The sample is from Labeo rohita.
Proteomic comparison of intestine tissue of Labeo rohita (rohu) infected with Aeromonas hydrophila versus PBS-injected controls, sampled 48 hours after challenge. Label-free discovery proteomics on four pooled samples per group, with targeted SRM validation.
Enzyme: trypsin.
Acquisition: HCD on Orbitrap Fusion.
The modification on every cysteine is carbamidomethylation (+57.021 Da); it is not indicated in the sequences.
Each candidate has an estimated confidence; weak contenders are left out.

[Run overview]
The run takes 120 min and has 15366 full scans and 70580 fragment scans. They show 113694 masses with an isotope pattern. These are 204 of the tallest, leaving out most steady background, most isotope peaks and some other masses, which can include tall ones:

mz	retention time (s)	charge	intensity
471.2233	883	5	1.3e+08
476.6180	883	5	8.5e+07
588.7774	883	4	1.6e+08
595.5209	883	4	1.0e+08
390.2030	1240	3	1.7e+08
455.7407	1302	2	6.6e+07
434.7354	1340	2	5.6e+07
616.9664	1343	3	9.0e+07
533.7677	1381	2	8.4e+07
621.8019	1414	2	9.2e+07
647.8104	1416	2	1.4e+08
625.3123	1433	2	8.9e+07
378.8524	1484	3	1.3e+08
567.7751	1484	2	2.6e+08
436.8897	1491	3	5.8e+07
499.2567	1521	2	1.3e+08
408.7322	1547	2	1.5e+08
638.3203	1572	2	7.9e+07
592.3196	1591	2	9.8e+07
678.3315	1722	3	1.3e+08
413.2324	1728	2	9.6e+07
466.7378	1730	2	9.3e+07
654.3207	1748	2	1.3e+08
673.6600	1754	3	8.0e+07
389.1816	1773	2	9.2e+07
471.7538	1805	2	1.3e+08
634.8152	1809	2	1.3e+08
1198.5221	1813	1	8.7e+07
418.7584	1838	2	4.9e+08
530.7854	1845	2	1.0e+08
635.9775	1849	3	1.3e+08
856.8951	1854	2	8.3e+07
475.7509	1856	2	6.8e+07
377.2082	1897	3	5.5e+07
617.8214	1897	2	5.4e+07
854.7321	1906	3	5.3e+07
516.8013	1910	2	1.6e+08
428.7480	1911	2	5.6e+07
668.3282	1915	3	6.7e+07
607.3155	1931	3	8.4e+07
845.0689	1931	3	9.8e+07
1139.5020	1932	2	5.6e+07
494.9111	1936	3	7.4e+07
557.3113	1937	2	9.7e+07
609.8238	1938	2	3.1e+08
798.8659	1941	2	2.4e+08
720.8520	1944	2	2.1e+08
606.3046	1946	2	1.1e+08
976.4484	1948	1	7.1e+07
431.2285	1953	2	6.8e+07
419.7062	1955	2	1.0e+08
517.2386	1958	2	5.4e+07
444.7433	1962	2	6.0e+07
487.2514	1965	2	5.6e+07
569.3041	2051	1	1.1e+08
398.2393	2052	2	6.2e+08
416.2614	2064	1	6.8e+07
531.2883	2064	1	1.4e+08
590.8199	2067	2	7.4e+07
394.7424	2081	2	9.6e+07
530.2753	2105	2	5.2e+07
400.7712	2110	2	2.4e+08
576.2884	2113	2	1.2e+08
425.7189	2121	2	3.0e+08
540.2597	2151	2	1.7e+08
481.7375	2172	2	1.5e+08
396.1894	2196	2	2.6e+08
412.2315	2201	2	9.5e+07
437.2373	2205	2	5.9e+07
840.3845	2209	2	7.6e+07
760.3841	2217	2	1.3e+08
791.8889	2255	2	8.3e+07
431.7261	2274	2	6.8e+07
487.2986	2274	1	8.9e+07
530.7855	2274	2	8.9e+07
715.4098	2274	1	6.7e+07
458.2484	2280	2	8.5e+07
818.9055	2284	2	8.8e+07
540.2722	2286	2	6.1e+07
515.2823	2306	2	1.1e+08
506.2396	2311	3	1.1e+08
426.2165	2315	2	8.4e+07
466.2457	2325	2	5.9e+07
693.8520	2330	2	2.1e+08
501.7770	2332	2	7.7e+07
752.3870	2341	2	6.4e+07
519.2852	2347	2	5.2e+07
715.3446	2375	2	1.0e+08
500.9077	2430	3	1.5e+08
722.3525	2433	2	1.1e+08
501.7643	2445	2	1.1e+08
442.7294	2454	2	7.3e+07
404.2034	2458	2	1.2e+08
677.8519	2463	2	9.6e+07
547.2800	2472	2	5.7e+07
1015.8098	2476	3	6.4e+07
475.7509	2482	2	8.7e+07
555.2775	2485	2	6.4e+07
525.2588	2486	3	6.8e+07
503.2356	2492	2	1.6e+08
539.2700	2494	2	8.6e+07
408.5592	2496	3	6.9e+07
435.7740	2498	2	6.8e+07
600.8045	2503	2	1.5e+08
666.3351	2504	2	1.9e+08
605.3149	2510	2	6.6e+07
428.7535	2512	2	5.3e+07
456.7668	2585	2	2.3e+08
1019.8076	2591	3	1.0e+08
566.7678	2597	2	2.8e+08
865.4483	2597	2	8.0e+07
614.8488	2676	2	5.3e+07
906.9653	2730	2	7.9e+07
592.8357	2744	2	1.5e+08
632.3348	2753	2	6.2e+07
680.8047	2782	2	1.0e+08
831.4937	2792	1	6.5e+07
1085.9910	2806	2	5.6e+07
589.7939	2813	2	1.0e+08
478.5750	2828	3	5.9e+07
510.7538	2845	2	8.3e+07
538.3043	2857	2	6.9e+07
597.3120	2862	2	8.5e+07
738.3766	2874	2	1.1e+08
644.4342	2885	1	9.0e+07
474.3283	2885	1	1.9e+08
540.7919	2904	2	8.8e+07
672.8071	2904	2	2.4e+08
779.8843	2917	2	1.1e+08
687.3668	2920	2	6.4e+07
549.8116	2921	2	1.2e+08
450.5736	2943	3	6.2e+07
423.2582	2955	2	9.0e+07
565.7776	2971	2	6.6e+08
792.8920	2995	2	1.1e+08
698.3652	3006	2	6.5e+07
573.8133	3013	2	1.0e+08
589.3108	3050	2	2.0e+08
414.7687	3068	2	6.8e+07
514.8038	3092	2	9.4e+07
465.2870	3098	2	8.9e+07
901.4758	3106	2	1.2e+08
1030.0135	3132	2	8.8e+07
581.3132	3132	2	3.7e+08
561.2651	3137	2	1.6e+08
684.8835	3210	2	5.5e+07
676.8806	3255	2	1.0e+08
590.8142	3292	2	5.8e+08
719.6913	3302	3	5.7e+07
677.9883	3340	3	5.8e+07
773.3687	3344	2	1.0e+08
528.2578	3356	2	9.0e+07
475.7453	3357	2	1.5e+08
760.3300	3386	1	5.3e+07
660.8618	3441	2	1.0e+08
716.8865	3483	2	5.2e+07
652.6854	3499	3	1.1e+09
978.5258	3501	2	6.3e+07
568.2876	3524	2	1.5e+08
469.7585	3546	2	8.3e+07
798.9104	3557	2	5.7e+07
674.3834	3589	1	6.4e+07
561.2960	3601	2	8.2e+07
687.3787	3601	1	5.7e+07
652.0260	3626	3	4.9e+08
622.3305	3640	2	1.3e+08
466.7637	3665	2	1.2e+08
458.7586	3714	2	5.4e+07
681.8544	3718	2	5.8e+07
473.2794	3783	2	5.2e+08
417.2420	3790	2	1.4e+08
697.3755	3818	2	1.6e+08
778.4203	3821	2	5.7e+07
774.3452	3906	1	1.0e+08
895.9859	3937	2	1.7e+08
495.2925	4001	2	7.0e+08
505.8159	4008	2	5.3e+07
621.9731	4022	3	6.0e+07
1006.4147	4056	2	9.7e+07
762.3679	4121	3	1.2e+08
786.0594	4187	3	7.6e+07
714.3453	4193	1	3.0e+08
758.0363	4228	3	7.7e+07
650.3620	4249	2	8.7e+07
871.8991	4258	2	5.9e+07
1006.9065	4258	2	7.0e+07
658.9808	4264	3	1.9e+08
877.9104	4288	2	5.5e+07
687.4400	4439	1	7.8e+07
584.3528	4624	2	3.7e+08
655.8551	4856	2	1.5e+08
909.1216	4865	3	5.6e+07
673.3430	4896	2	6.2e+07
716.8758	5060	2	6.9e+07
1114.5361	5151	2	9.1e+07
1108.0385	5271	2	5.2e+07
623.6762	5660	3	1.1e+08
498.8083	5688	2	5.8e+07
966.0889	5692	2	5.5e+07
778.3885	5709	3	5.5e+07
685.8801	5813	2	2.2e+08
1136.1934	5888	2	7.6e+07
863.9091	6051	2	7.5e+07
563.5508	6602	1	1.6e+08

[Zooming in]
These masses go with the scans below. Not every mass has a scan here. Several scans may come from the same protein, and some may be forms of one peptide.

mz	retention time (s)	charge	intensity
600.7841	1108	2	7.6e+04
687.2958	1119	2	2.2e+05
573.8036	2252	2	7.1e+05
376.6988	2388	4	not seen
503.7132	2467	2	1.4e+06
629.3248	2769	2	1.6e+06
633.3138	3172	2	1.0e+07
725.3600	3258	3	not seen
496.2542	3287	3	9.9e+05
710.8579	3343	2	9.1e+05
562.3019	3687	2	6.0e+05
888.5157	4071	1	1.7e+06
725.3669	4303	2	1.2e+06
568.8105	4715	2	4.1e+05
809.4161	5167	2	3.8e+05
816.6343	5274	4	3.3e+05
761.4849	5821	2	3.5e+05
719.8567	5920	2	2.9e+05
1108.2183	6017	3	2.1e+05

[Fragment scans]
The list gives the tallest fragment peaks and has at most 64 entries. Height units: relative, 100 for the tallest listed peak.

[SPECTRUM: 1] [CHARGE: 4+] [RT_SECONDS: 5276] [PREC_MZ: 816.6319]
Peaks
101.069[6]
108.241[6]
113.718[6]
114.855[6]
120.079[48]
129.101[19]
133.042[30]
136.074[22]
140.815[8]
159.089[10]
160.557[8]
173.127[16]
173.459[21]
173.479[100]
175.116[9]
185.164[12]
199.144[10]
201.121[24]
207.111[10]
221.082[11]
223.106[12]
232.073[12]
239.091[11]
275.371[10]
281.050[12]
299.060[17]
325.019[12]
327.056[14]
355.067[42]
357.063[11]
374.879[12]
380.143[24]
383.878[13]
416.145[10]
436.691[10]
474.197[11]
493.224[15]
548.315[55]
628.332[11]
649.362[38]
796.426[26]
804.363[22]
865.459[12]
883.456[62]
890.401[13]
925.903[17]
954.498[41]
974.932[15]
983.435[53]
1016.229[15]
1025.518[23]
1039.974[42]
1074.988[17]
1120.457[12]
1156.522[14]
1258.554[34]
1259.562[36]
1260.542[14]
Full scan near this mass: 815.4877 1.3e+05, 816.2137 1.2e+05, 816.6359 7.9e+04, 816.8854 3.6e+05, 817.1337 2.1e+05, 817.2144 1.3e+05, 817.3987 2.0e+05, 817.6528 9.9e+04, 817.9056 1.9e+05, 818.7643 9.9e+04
Proposed sequence: SLTDAHQLNYDPHNPFDICAASFTPLYR
Chance of being right: 90%
Alternatives: none found
Fragment ions:
  175.116 y1
  548.315 y4
  649.362 y5
  796.426 y6
  883.456 y7
  954.498 y8
  1025.518 y9
  201.121 b2
  1258.554 b11
  925.903 b16(2+)
  983.435 b17(2+)
  1039.974 b18(2+)
  865.459 y7-18
  974.932 b17-17(2+)
  173.127 a2
  232.073 int. CA
  474.197 int. NPFD
  101.069 imm(Q)
  120.079 imm(F)
  133.042 imm(C(cam))
  136.074 imm(Y)
  1259.562 b11 13C

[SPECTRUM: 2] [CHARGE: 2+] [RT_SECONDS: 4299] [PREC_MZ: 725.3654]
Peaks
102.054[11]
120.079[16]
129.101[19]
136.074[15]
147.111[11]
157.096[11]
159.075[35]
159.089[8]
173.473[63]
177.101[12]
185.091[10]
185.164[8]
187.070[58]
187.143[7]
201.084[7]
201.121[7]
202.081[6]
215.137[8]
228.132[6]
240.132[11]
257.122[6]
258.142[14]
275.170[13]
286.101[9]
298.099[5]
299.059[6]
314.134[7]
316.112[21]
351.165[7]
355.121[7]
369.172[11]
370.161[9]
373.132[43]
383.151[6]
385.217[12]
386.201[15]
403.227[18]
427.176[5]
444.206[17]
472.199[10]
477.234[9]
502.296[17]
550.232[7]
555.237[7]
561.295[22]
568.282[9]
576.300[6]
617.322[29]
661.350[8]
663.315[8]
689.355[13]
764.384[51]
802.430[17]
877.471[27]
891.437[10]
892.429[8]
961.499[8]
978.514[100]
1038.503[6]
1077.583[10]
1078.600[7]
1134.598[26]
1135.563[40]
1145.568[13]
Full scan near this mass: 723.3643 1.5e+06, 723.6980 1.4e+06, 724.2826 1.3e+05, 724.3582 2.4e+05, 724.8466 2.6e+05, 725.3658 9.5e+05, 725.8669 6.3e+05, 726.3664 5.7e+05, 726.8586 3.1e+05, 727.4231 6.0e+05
Proposed sequence: DAEGVTLFDVQQK
Chance of being right: 99%
Alternatives: none found
Fragment ions:
  147.111 y1
  275.170 y2
  403.227 y3
  502.296 y4
  617.322 y5
  764.384 y6
  877.471 y7
  978.514 y8
  1077.583 y9
  1134.598 y10
  187.070 b2
  316.112 b3
  373.132 b4
  472.199 b5
  129.101 y1-18
  258.142 y2-17
  385.217 y3-18
  386.201 y3-17
  961.499 y8-17
  298.099 b3-18
  355.121 b4-18
  555.237 b6-18
  159.075 a2
  444.206 a5
  157.096 int. GV
  187.143 int. TL-28
  201.084 int. AE
  201.121 int. VT
  215.137 int. TL
  228.132 int. VQ
  257.122 int. QQ
  102.054 imm(E)
  120.079 imm(F)
Likely co-fragmented peptide: GFVDDIIQPSTTR, 2+, precursor 724.87. Ions: y5 561.295, y6 689.355, y7 802.430, y10 1145.568

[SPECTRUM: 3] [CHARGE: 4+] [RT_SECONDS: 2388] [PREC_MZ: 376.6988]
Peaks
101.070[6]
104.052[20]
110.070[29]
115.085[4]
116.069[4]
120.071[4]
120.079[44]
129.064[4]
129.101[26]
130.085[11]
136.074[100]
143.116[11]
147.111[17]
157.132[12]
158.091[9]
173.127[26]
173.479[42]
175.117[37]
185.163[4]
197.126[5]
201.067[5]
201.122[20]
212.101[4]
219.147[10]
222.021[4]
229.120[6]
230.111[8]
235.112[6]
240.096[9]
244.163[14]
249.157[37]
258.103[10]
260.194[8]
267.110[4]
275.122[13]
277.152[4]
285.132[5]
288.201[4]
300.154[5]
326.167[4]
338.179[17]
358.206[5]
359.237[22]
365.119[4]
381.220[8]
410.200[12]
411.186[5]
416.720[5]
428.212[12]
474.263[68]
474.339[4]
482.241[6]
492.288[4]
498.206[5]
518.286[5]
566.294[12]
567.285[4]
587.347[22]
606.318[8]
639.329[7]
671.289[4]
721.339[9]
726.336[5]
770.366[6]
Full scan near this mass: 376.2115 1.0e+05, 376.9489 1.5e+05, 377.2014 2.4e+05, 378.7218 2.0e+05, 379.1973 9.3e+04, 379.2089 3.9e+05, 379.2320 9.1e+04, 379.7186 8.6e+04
Proposed sequence: QEIGIMNSLHHPK
Chance of being right: 99%
Alternatives: none found
Fragment ions:
  147.111 y1
  244.163 y2
  381.220 y3
  416.720 y7(2+)
  482.241 y8(2+)
  567.285 y10(2+)
  258.103 b2
  428.212 b4
  129.101 y1-18
  130.085 y1-17
  240.096 b2-18
  410.200 b4-18
  411.186 b4-17
  101.070 a1
  230.111 a2
  104.052 imm(M)
  110.070 imm(H)

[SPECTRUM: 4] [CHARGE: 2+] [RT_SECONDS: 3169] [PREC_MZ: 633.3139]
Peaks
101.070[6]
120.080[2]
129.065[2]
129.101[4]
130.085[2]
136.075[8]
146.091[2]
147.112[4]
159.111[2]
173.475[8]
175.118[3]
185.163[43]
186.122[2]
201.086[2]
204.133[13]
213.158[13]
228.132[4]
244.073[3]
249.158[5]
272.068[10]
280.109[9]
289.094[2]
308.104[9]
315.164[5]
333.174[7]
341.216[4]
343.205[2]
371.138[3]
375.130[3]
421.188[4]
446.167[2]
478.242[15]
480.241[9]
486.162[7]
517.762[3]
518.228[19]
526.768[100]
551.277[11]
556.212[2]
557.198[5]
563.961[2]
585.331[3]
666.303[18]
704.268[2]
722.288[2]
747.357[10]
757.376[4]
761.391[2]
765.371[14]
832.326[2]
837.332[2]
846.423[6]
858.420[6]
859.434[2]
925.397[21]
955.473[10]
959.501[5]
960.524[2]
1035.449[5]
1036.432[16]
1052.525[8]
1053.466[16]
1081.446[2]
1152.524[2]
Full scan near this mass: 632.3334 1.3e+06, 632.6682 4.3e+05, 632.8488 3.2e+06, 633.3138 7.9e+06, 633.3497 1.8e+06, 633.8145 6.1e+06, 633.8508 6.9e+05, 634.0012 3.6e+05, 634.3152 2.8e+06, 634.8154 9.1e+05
Proposed sequence: LVQCVDAFEGK
Chance of being right: 99%
Alternatives: none found
Fragment ions:
  147.112 y1
  204.133 y2
  333.174 y3
  480.241 y4
  551.277 y5
  666.303 y6
  765.371 y7
  925.397 y8
  1053.466 y9
  1152.524 y10
  213.158 b2
  341.216 b3
  129.101 y1-18
  130.085 y1-17
  186.122 y2-18
  315.164 y3-18
  747.357 y7-18
  1035.449 y9-18
  1036.432 y9-17
  518.228 y9-18(2+)
  185.163 a2
  228.132 int. VQ
  289.094 int. QC
  375.130 int. CVD
  446.167 int. CVDA
  101.070 imm(Q)
  120.080 imm(F)

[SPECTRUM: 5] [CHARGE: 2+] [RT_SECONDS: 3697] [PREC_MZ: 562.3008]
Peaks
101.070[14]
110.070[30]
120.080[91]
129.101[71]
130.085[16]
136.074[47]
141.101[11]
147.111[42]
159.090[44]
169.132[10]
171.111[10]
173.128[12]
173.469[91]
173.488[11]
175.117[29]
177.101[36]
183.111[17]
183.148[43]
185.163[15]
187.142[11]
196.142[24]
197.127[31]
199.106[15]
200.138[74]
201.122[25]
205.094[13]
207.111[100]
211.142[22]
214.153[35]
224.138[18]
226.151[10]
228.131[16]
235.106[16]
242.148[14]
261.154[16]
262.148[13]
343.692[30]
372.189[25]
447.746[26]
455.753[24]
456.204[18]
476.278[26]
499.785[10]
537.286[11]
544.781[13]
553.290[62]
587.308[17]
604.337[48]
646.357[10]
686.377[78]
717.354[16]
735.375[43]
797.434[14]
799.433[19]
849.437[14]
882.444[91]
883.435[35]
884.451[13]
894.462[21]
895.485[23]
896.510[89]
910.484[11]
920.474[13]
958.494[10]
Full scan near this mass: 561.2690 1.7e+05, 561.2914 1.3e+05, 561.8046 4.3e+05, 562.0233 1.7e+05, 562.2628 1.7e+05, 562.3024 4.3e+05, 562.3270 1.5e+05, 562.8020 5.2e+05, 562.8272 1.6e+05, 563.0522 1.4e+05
Proposed sequence: QLFMQTLSR
Chance of being right: 99%
Alternatives: none found
Fragment ions:
  175.117 y1
  262.148 y2
  476.278 y4
  604.337 y5
  735.375 y6
  882.444 y7
  242.148 b2
  587.308 y5-17
  224.138 b2-18
  372.189 b3-17
  101.070 a1
  214.153 a2
  553.290 precursor-18(2+)
  120.080 imm(F)

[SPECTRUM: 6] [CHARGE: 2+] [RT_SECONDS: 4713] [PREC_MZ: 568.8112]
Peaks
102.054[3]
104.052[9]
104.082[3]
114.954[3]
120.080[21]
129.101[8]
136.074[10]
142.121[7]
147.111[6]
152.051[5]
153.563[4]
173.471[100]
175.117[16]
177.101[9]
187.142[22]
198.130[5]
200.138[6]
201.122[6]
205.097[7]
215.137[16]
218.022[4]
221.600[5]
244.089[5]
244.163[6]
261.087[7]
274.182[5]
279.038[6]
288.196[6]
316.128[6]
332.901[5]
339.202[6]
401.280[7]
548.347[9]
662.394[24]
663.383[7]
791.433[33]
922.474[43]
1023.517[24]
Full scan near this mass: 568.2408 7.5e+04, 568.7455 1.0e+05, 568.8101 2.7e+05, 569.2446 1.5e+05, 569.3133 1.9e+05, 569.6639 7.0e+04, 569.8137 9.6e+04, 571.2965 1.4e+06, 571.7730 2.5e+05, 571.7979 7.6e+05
Proposed sequence: LTMENFILR
Chance of being right: 99%
Alternatives: none found
Fragment ions:
  175.117 y1
  288.196 y2
  401.280 y3
  548.347 y4
  662.394 y5
  791.433 y6
  922.474 y7
  1023.517 y8
  215.137 b2
  187.142 a2
  244.089 int. EN
  261.087 int. ME
  102.054 imm(E)
  104.052 imm(M)
  120.080 imm(F)

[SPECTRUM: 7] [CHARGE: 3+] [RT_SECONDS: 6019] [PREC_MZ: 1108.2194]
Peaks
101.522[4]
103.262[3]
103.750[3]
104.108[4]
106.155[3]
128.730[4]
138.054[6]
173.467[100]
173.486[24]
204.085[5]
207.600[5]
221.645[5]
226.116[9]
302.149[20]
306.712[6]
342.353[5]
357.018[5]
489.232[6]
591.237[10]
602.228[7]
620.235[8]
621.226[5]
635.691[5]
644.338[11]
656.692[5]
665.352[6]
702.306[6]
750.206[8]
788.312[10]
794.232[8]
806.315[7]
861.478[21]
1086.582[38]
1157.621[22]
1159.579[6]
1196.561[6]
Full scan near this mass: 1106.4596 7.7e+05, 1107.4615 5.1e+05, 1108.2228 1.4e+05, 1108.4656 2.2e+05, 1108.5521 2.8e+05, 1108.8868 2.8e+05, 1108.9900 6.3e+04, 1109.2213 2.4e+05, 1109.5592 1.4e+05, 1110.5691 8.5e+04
Proposed sequence: DAFQEVFGLAMVTGEAGQSNIAPQPVGYAAGVK
Chance of being right: 60%
Alternatives: none found
Fragment ions:
  665.352 y7
  861.478 y9
  1086.582 y11
  1157.621 y12
  591.237 b5
  302.149 int. AMV

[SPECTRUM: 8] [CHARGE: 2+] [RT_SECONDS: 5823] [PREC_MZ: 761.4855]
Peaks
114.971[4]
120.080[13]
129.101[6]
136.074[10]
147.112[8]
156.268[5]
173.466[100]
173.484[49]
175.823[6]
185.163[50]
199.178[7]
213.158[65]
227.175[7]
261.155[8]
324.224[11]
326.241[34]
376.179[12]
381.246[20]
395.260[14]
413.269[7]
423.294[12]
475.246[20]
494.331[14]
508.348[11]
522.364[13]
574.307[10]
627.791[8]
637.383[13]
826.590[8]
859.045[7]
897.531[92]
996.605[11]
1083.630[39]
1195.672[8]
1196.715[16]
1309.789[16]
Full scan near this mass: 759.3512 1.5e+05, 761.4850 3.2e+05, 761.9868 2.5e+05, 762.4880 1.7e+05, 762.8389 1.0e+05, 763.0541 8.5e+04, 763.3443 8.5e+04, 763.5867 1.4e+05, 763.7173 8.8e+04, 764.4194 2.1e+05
Proposed sequence: VILLSVPLLVVDNK
Chance of being right: 99%
Alternatives: none found
Fragment ions:
  147.112 y1
  261.155 y2
  376.179 y3
  475.246 y4
  897.531 y8
  996.605 y9
  1083.630 y10
  1196.715 y11
  1309.789 y12
  213.158 b2
  326.241 b3
  129.101 y1-18
  508.348 b5-18
  185.163 a2
  199.178 int. IL-28
  227.175 int. IL
  324.224 int. PLL
  413.269 int. LLSV
  423.294 int. VPLL
  522.364 int. PLLVV
  637.383 int. PLLVVD

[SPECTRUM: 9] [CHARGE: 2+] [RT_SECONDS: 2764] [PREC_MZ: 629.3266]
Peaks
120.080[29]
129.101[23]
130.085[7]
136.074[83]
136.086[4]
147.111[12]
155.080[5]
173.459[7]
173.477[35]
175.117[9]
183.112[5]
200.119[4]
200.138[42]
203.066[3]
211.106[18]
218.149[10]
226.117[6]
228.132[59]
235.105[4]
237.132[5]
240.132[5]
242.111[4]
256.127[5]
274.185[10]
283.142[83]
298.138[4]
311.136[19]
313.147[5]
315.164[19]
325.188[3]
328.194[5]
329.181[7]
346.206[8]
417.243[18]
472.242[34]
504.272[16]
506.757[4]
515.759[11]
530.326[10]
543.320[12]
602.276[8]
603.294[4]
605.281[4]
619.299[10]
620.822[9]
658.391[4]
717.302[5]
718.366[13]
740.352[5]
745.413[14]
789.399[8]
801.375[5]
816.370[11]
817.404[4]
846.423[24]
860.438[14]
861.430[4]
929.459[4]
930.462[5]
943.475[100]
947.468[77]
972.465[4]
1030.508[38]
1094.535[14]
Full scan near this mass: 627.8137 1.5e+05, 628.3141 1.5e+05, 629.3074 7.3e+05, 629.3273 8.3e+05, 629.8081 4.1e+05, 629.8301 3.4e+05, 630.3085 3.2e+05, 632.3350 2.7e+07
Proposed sequence: NLSPGAVDTEVR
Chance of being right: 99%
Alternatives: none found
Fragment ions:
  175.117 y1
  274.185 y2
  504.272 y4
  619.299 y5
  718.366 y6
  789.399 y7
  846.423 y8
  943.475 y9
  472.242 y9(2+)
  1030.508 y10
  515.759 y10(2+)
  228.132 b2
  315.164 b3
  602.276 y5-17
  506.757 y10-18(2+)
  211.106 b2-17
  298.138 b3-17
  200.138 a2
  155.080 int. PG
  226.117 int. PGA
  242.111 int. SPG
  313.147 int. SPGA

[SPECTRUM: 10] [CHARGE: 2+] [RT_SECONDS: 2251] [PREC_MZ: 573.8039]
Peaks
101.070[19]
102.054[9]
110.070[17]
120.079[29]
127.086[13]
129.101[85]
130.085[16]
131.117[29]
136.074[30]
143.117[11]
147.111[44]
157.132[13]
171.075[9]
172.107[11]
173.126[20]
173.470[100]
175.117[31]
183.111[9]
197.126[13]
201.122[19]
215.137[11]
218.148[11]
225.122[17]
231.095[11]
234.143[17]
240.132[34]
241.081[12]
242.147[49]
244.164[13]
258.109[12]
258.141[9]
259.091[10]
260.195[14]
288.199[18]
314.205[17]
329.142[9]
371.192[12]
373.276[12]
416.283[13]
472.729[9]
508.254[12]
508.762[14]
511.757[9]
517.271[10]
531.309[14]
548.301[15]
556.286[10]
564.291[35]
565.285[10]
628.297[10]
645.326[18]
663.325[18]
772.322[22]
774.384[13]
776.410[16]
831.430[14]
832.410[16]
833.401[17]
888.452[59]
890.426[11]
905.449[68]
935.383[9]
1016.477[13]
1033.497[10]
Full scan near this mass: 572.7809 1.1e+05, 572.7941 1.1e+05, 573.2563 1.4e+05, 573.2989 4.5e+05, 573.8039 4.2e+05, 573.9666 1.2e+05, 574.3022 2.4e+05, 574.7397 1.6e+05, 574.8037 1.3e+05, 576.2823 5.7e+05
Proposed sequence: LQELDQSVSK
Chance of being right: 99%
Alternatives: none found
Fragment ions:
  147.111 y1
  234.143 y2
  548.301 y5
  663.325 y6
  776.410 y7
  905.449 y8
  1033.497 y9
  242.147 b2
  371.192 b3
  129.101 y1-18
  130.085 y1-17
  1016.477 y9-17
  508.254 y9-18(2+)
  225.122 b2-17
  565.285 precursor-17(2+)
  101.070 imm(Q)
  102.054 imm(E)

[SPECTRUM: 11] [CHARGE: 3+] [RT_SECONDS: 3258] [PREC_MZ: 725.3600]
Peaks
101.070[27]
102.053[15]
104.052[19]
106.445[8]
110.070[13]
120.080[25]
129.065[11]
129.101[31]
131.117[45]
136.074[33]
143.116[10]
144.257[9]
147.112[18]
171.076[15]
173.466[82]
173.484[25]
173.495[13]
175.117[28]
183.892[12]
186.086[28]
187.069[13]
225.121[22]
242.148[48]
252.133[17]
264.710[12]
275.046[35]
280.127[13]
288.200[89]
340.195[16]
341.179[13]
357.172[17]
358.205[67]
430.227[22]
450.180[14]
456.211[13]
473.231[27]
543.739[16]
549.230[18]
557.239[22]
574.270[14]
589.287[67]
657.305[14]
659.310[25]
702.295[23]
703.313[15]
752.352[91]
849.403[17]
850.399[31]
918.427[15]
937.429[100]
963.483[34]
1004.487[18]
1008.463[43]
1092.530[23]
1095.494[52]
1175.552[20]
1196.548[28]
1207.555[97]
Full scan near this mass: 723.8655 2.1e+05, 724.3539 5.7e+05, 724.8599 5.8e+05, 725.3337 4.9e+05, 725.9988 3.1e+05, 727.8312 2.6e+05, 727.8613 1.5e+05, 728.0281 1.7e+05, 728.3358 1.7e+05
Proposed sequence: no reliable match

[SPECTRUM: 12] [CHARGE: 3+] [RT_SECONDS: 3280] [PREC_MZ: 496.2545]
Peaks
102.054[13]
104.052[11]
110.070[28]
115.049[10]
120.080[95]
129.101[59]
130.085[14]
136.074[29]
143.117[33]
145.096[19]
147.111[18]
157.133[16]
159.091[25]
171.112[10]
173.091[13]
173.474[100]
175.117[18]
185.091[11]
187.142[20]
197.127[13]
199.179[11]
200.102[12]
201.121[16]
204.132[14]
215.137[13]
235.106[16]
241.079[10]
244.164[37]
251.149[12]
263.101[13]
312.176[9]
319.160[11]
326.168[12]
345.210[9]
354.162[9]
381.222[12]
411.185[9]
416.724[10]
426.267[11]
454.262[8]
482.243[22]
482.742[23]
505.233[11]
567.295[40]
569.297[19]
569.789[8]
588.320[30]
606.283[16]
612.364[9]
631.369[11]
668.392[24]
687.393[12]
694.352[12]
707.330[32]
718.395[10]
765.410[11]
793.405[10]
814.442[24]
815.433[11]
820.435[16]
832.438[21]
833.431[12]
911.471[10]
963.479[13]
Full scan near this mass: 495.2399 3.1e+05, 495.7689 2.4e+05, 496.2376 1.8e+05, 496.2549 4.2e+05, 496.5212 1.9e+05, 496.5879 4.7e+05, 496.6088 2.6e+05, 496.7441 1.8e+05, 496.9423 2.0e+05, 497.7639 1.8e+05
Compared with scan 3, this peptide measures about 17.02 Da lighter. Shared peaks include scan 3's y1, y2, y3, y7(2+), y8(2+) and y10(2+). Shifted by that mass: scan 3's b2 to 241.079, b4 to 411.185.
Proposed sequence: [-17.0265]-QEIGIMNSLHHPK
Chance of being right: 99%
Alternatives: none found
Fragment ions:
  147.111 y1
  244.164 y2
  381.222 y3
  631.369 y5
  718.395 y6
  832.438 y7
  416.724 y7(2+)
  963.479 y8
  482.243 y8(2+)
  567.295 y10(2+)
  241.079 b2
  354.162 b3
  411.185 b4
  129.101 y1-18
  130.085 y1-17
  326.168 a3
  102.054 imm(E)
  104.052 imm(M)
  110.070 imm(H)
  482.742 y8(2+) 13C

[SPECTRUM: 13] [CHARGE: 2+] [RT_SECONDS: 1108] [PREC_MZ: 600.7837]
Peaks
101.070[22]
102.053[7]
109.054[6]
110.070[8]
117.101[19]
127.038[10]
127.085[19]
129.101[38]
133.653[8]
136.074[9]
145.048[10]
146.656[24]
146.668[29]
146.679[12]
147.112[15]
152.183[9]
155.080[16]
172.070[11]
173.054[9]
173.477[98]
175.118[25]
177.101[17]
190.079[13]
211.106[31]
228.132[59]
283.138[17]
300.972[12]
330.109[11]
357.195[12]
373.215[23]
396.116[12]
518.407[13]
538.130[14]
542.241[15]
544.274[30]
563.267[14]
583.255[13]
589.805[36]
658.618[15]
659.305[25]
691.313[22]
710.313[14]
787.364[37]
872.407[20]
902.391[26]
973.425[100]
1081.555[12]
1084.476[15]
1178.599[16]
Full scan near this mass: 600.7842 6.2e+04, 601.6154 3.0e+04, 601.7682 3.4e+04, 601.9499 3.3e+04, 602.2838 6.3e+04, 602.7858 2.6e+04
Proposed sequence: VQADQDGNPTR
Chance of being right: 99%
Alternatives: none found
Fragment ions:
  175.118 y1
  373.215 y3
  544.274 y5
  659.305 y6
  787.364 y7
  902.391 y8
  973.425 y9
  228.132 b2
  542.241 y10-18(2+)
  211.106 b2-17
  101.070 imm(Q)

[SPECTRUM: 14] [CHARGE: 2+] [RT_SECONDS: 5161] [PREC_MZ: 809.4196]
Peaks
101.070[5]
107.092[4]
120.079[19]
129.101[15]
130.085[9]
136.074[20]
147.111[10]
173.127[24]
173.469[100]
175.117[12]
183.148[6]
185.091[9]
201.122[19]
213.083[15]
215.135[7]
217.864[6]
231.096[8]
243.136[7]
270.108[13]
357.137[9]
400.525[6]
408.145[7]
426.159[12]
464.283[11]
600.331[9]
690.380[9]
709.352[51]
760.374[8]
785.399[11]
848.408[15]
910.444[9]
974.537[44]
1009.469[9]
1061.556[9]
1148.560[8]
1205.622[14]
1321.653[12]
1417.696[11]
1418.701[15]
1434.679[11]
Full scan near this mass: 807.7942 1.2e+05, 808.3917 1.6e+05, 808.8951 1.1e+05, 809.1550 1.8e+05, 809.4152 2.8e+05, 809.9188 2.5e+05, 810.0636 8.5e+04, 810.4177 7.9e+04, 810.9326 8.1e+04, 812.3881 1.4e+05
Proposed sequence: VTPDGSSPGGLWGFIK
Chance of being right: 85%
Alternatives: none found
Fragment ions:
  147.111 y1
  464.283 y4
  974.537 y9
  1205.622 y12
  1417.696 y14
  709.352 y14(2+)
  201.122 b2
  129.101 y1-18
  130.085 y1-17
  173.127 a2
  270.108 int. PDG
  357.137 int. PDGS
  120.079 imm(F)
  1418.701 y14 13C

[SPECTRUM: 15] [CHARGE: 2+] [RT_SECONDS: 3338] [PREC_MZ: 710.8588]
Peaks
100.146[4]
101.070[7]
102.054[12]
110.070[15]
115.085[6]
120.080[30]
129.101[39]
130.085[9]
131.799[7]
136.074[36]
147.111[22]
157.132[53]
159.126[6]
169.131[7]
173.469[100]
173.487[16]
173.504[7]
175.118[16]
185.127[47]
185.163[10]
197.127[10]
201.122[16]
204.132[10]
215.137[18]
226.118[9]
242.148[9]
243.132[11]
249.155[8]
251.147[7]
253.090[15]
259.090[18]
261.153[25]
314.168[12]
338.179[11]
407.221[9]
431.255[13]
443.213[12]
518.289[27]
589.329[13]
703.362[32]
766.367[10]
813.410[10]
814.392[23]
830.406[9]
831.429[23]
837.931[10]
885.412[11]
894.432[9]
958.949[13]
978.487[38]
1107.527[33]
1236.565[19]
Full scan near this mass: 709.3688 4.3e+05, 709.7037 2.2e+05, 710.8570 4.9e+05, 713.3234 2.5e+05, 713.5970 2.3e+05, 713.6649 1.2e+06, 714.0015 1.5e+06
Proposed sequence: ALEEFQNASGLGGK
Chance of being right: 99%
Alternatives: none found
Fragment ions:
  147.111 y1
  204.132 y2
  261.153 y3
  431.255 y5
  518.289 y6
  589.329 y7
  703.362 y8
  831.429 y9
  978.487 y10
  1107.527 y11
  1236.565 y12
  185.127 b2
  314.168 b3
  443.213 b4
  129.101 y1-18
  130.085 y1-17
  813.410 y9-18
  814.392 y9-17
  407.221 y9-18(2+)
  885.412 b8-18
  157.132 a2
  215.137 int. LE-28
  243.132 int. LE
  259.090 int. EE
  101.070 imm(Q)
  102.054 imm(E)
  120.080 imm(F)

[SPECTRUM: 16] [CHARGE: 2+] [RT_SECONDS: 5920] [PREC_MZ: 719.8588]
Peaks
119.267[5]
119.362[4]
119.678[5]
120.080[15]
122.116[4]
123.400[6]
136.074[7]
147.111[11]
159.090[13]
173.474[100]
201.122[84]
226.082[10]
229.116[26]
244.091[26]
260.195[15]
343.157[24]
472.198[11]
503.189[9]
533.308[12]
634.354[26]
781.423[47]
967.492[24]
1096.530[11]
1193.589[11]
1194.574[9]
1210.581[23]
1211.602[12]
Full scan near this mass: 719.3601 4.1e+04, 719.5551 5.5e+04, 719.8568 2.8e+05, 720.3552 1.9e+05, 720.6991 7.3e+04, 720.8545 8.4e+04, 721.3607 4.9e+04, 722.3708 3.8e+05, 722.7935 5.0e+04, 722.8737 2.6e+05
Proposed sequence: DINEWFTCILK
Chance of being right: 99%
Alternatives: none found
Fragment ions:
  147.111 y1
  260.195 y2
  533.308 y4
  634.354 y5
  781.423 y6
  967.492 y7
  1096.530 y8
  1210.581 y9
  229.116 b2
  343.157 b3
  472.198 b4
  201.122 a2
  226.082 int. NE-18
  244.091 int. NE
  120.080 imm(F)
  159.090 imm(W)

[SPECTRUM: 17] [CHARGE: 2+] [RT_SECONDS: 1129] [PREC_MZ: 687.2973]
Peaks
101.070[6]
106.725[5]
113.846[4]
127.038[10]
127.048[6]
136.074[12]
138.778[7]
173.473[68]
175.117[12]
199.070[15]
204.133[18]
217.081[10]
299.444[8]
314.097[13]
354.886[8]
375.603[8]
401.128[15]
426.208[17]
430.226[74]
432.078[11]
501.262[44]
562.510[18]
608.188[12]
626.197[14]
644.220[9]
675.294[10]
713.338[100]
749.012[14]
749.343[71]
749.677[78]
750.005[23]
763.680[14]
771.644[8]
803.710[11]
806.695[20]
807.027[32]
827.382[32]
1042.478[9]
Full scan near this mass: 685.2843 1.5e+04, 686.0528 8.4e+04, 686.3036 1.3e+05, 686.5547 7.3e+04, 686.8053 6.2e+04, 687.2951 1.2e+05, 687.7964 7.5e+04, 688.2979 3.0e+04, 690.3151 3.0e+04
Proposed sequence: ESDSQNPDAPEGK
Chance of being right: 99%
Alternatives: none found
Fragment ions:
  204.133 y2
  430.226 y4
  501.262 y5
  713.338 y7
  827.382 y8
  1042.478 y10
  217.081 b2
  199.070 b2-18
  314.097 b3-18
  401.128 b4-18
  101.070 imm(Q)

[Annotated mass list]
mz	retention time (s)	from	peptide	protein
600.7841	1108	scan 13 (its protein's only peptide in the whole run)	VQADQDGNPTR	Myelin-associated glyco-like isoform X1 (A0A498M5V5) (rests on one peptide)
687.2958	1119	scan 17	ESDSQNPDAPEGK	Coatomer subunit alpha (A0A498LPI1)
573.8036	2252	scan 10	LQELDQSVSK	tRNA selenocysteine-associated protein 1 (A0A498P5M4)
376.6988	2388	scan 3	QEIGIMNSLHHPK	Myosin light chain kinase, smooth muscle (A0ABQ8MKI5)
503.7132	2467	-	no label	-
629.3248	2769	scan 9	NLSPGAVDTEVR	Coatomer subunit alpha (A0A498LPI1)
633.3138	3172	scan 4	LVQCVDAFEGK	Myosin light chain kinase, smooth muscle (A0ABQ8MKI5)
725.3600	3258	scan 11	no label	-
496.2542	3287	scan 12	[-17.0265]-QEIGIMNSLHHPK	Myosin light chain kinase, smooth muscle (A0ABQ8MKI5)
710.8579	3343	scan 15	ALEEFQNASGLGGK	tRNA selenocysteine-associated protein 1 (A0A498P5M4)
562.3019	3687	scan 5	QLFMQTLSR	Coatomer subunit alpha (A0A498LPI1)
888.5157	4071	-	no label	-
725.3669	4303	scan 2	DAEGVTLFDVQQK	Coatomer subunit alpha (A0A498LPI1)
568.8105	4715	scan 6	LTMENFILR	tRNA selenocysteine-associated protein 1 (A0A498P5M4)
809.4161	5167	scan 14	VTPDGSSPGGLWGFIK	PRRC1-like protein (A0A498M377)
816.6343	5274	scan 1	SLTDAHQLNYDPHNPFDICAASFTPLYR	Coatomer subunit alpha (A0A498LPI1)
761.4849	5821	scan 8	VILLSVPLLVVDNK	Coatomer subunit alpha (A0A498LPI1)
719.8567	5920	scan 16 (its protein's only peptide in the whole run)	DINEWFTCILK	Dehydrogenase reductase SDR family member 13-like protein (A0A498NBK9) (rests on one peptide)
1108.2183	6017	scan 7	DAFQEVFGLAMVTGEAGQSNIAPQPVGYAAGVK (uncertain)	PRRC1-like protein (A0A498M377), if the peptide is right

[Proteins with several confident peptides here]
- Scans 1, 2, 5, 8, 9 and 17: 6 peptides of Coatomer subunit alpha (ROHU_036037, A0A498LPI1). These scans cover residues 162-173, 357-369, 426-438, 915-923, 989-1002 and 1109-1136 of its 1182 residues.
- Scans 3, 4 and 12: 2 peptides of Myosin light chain kinase, smooth muscle (H4Q32_011874, A0ABQ8MKI5). These scans cover residues 624-647 of its 1002 residues.
- Scans 6, 10 and 15: 3 peptides of tRNA selenocysteine-associated protein 1 (ROHU_000639, A0A498P5M4). These scans cover residues 66-84 and 1424-1437 of its 1589 residues.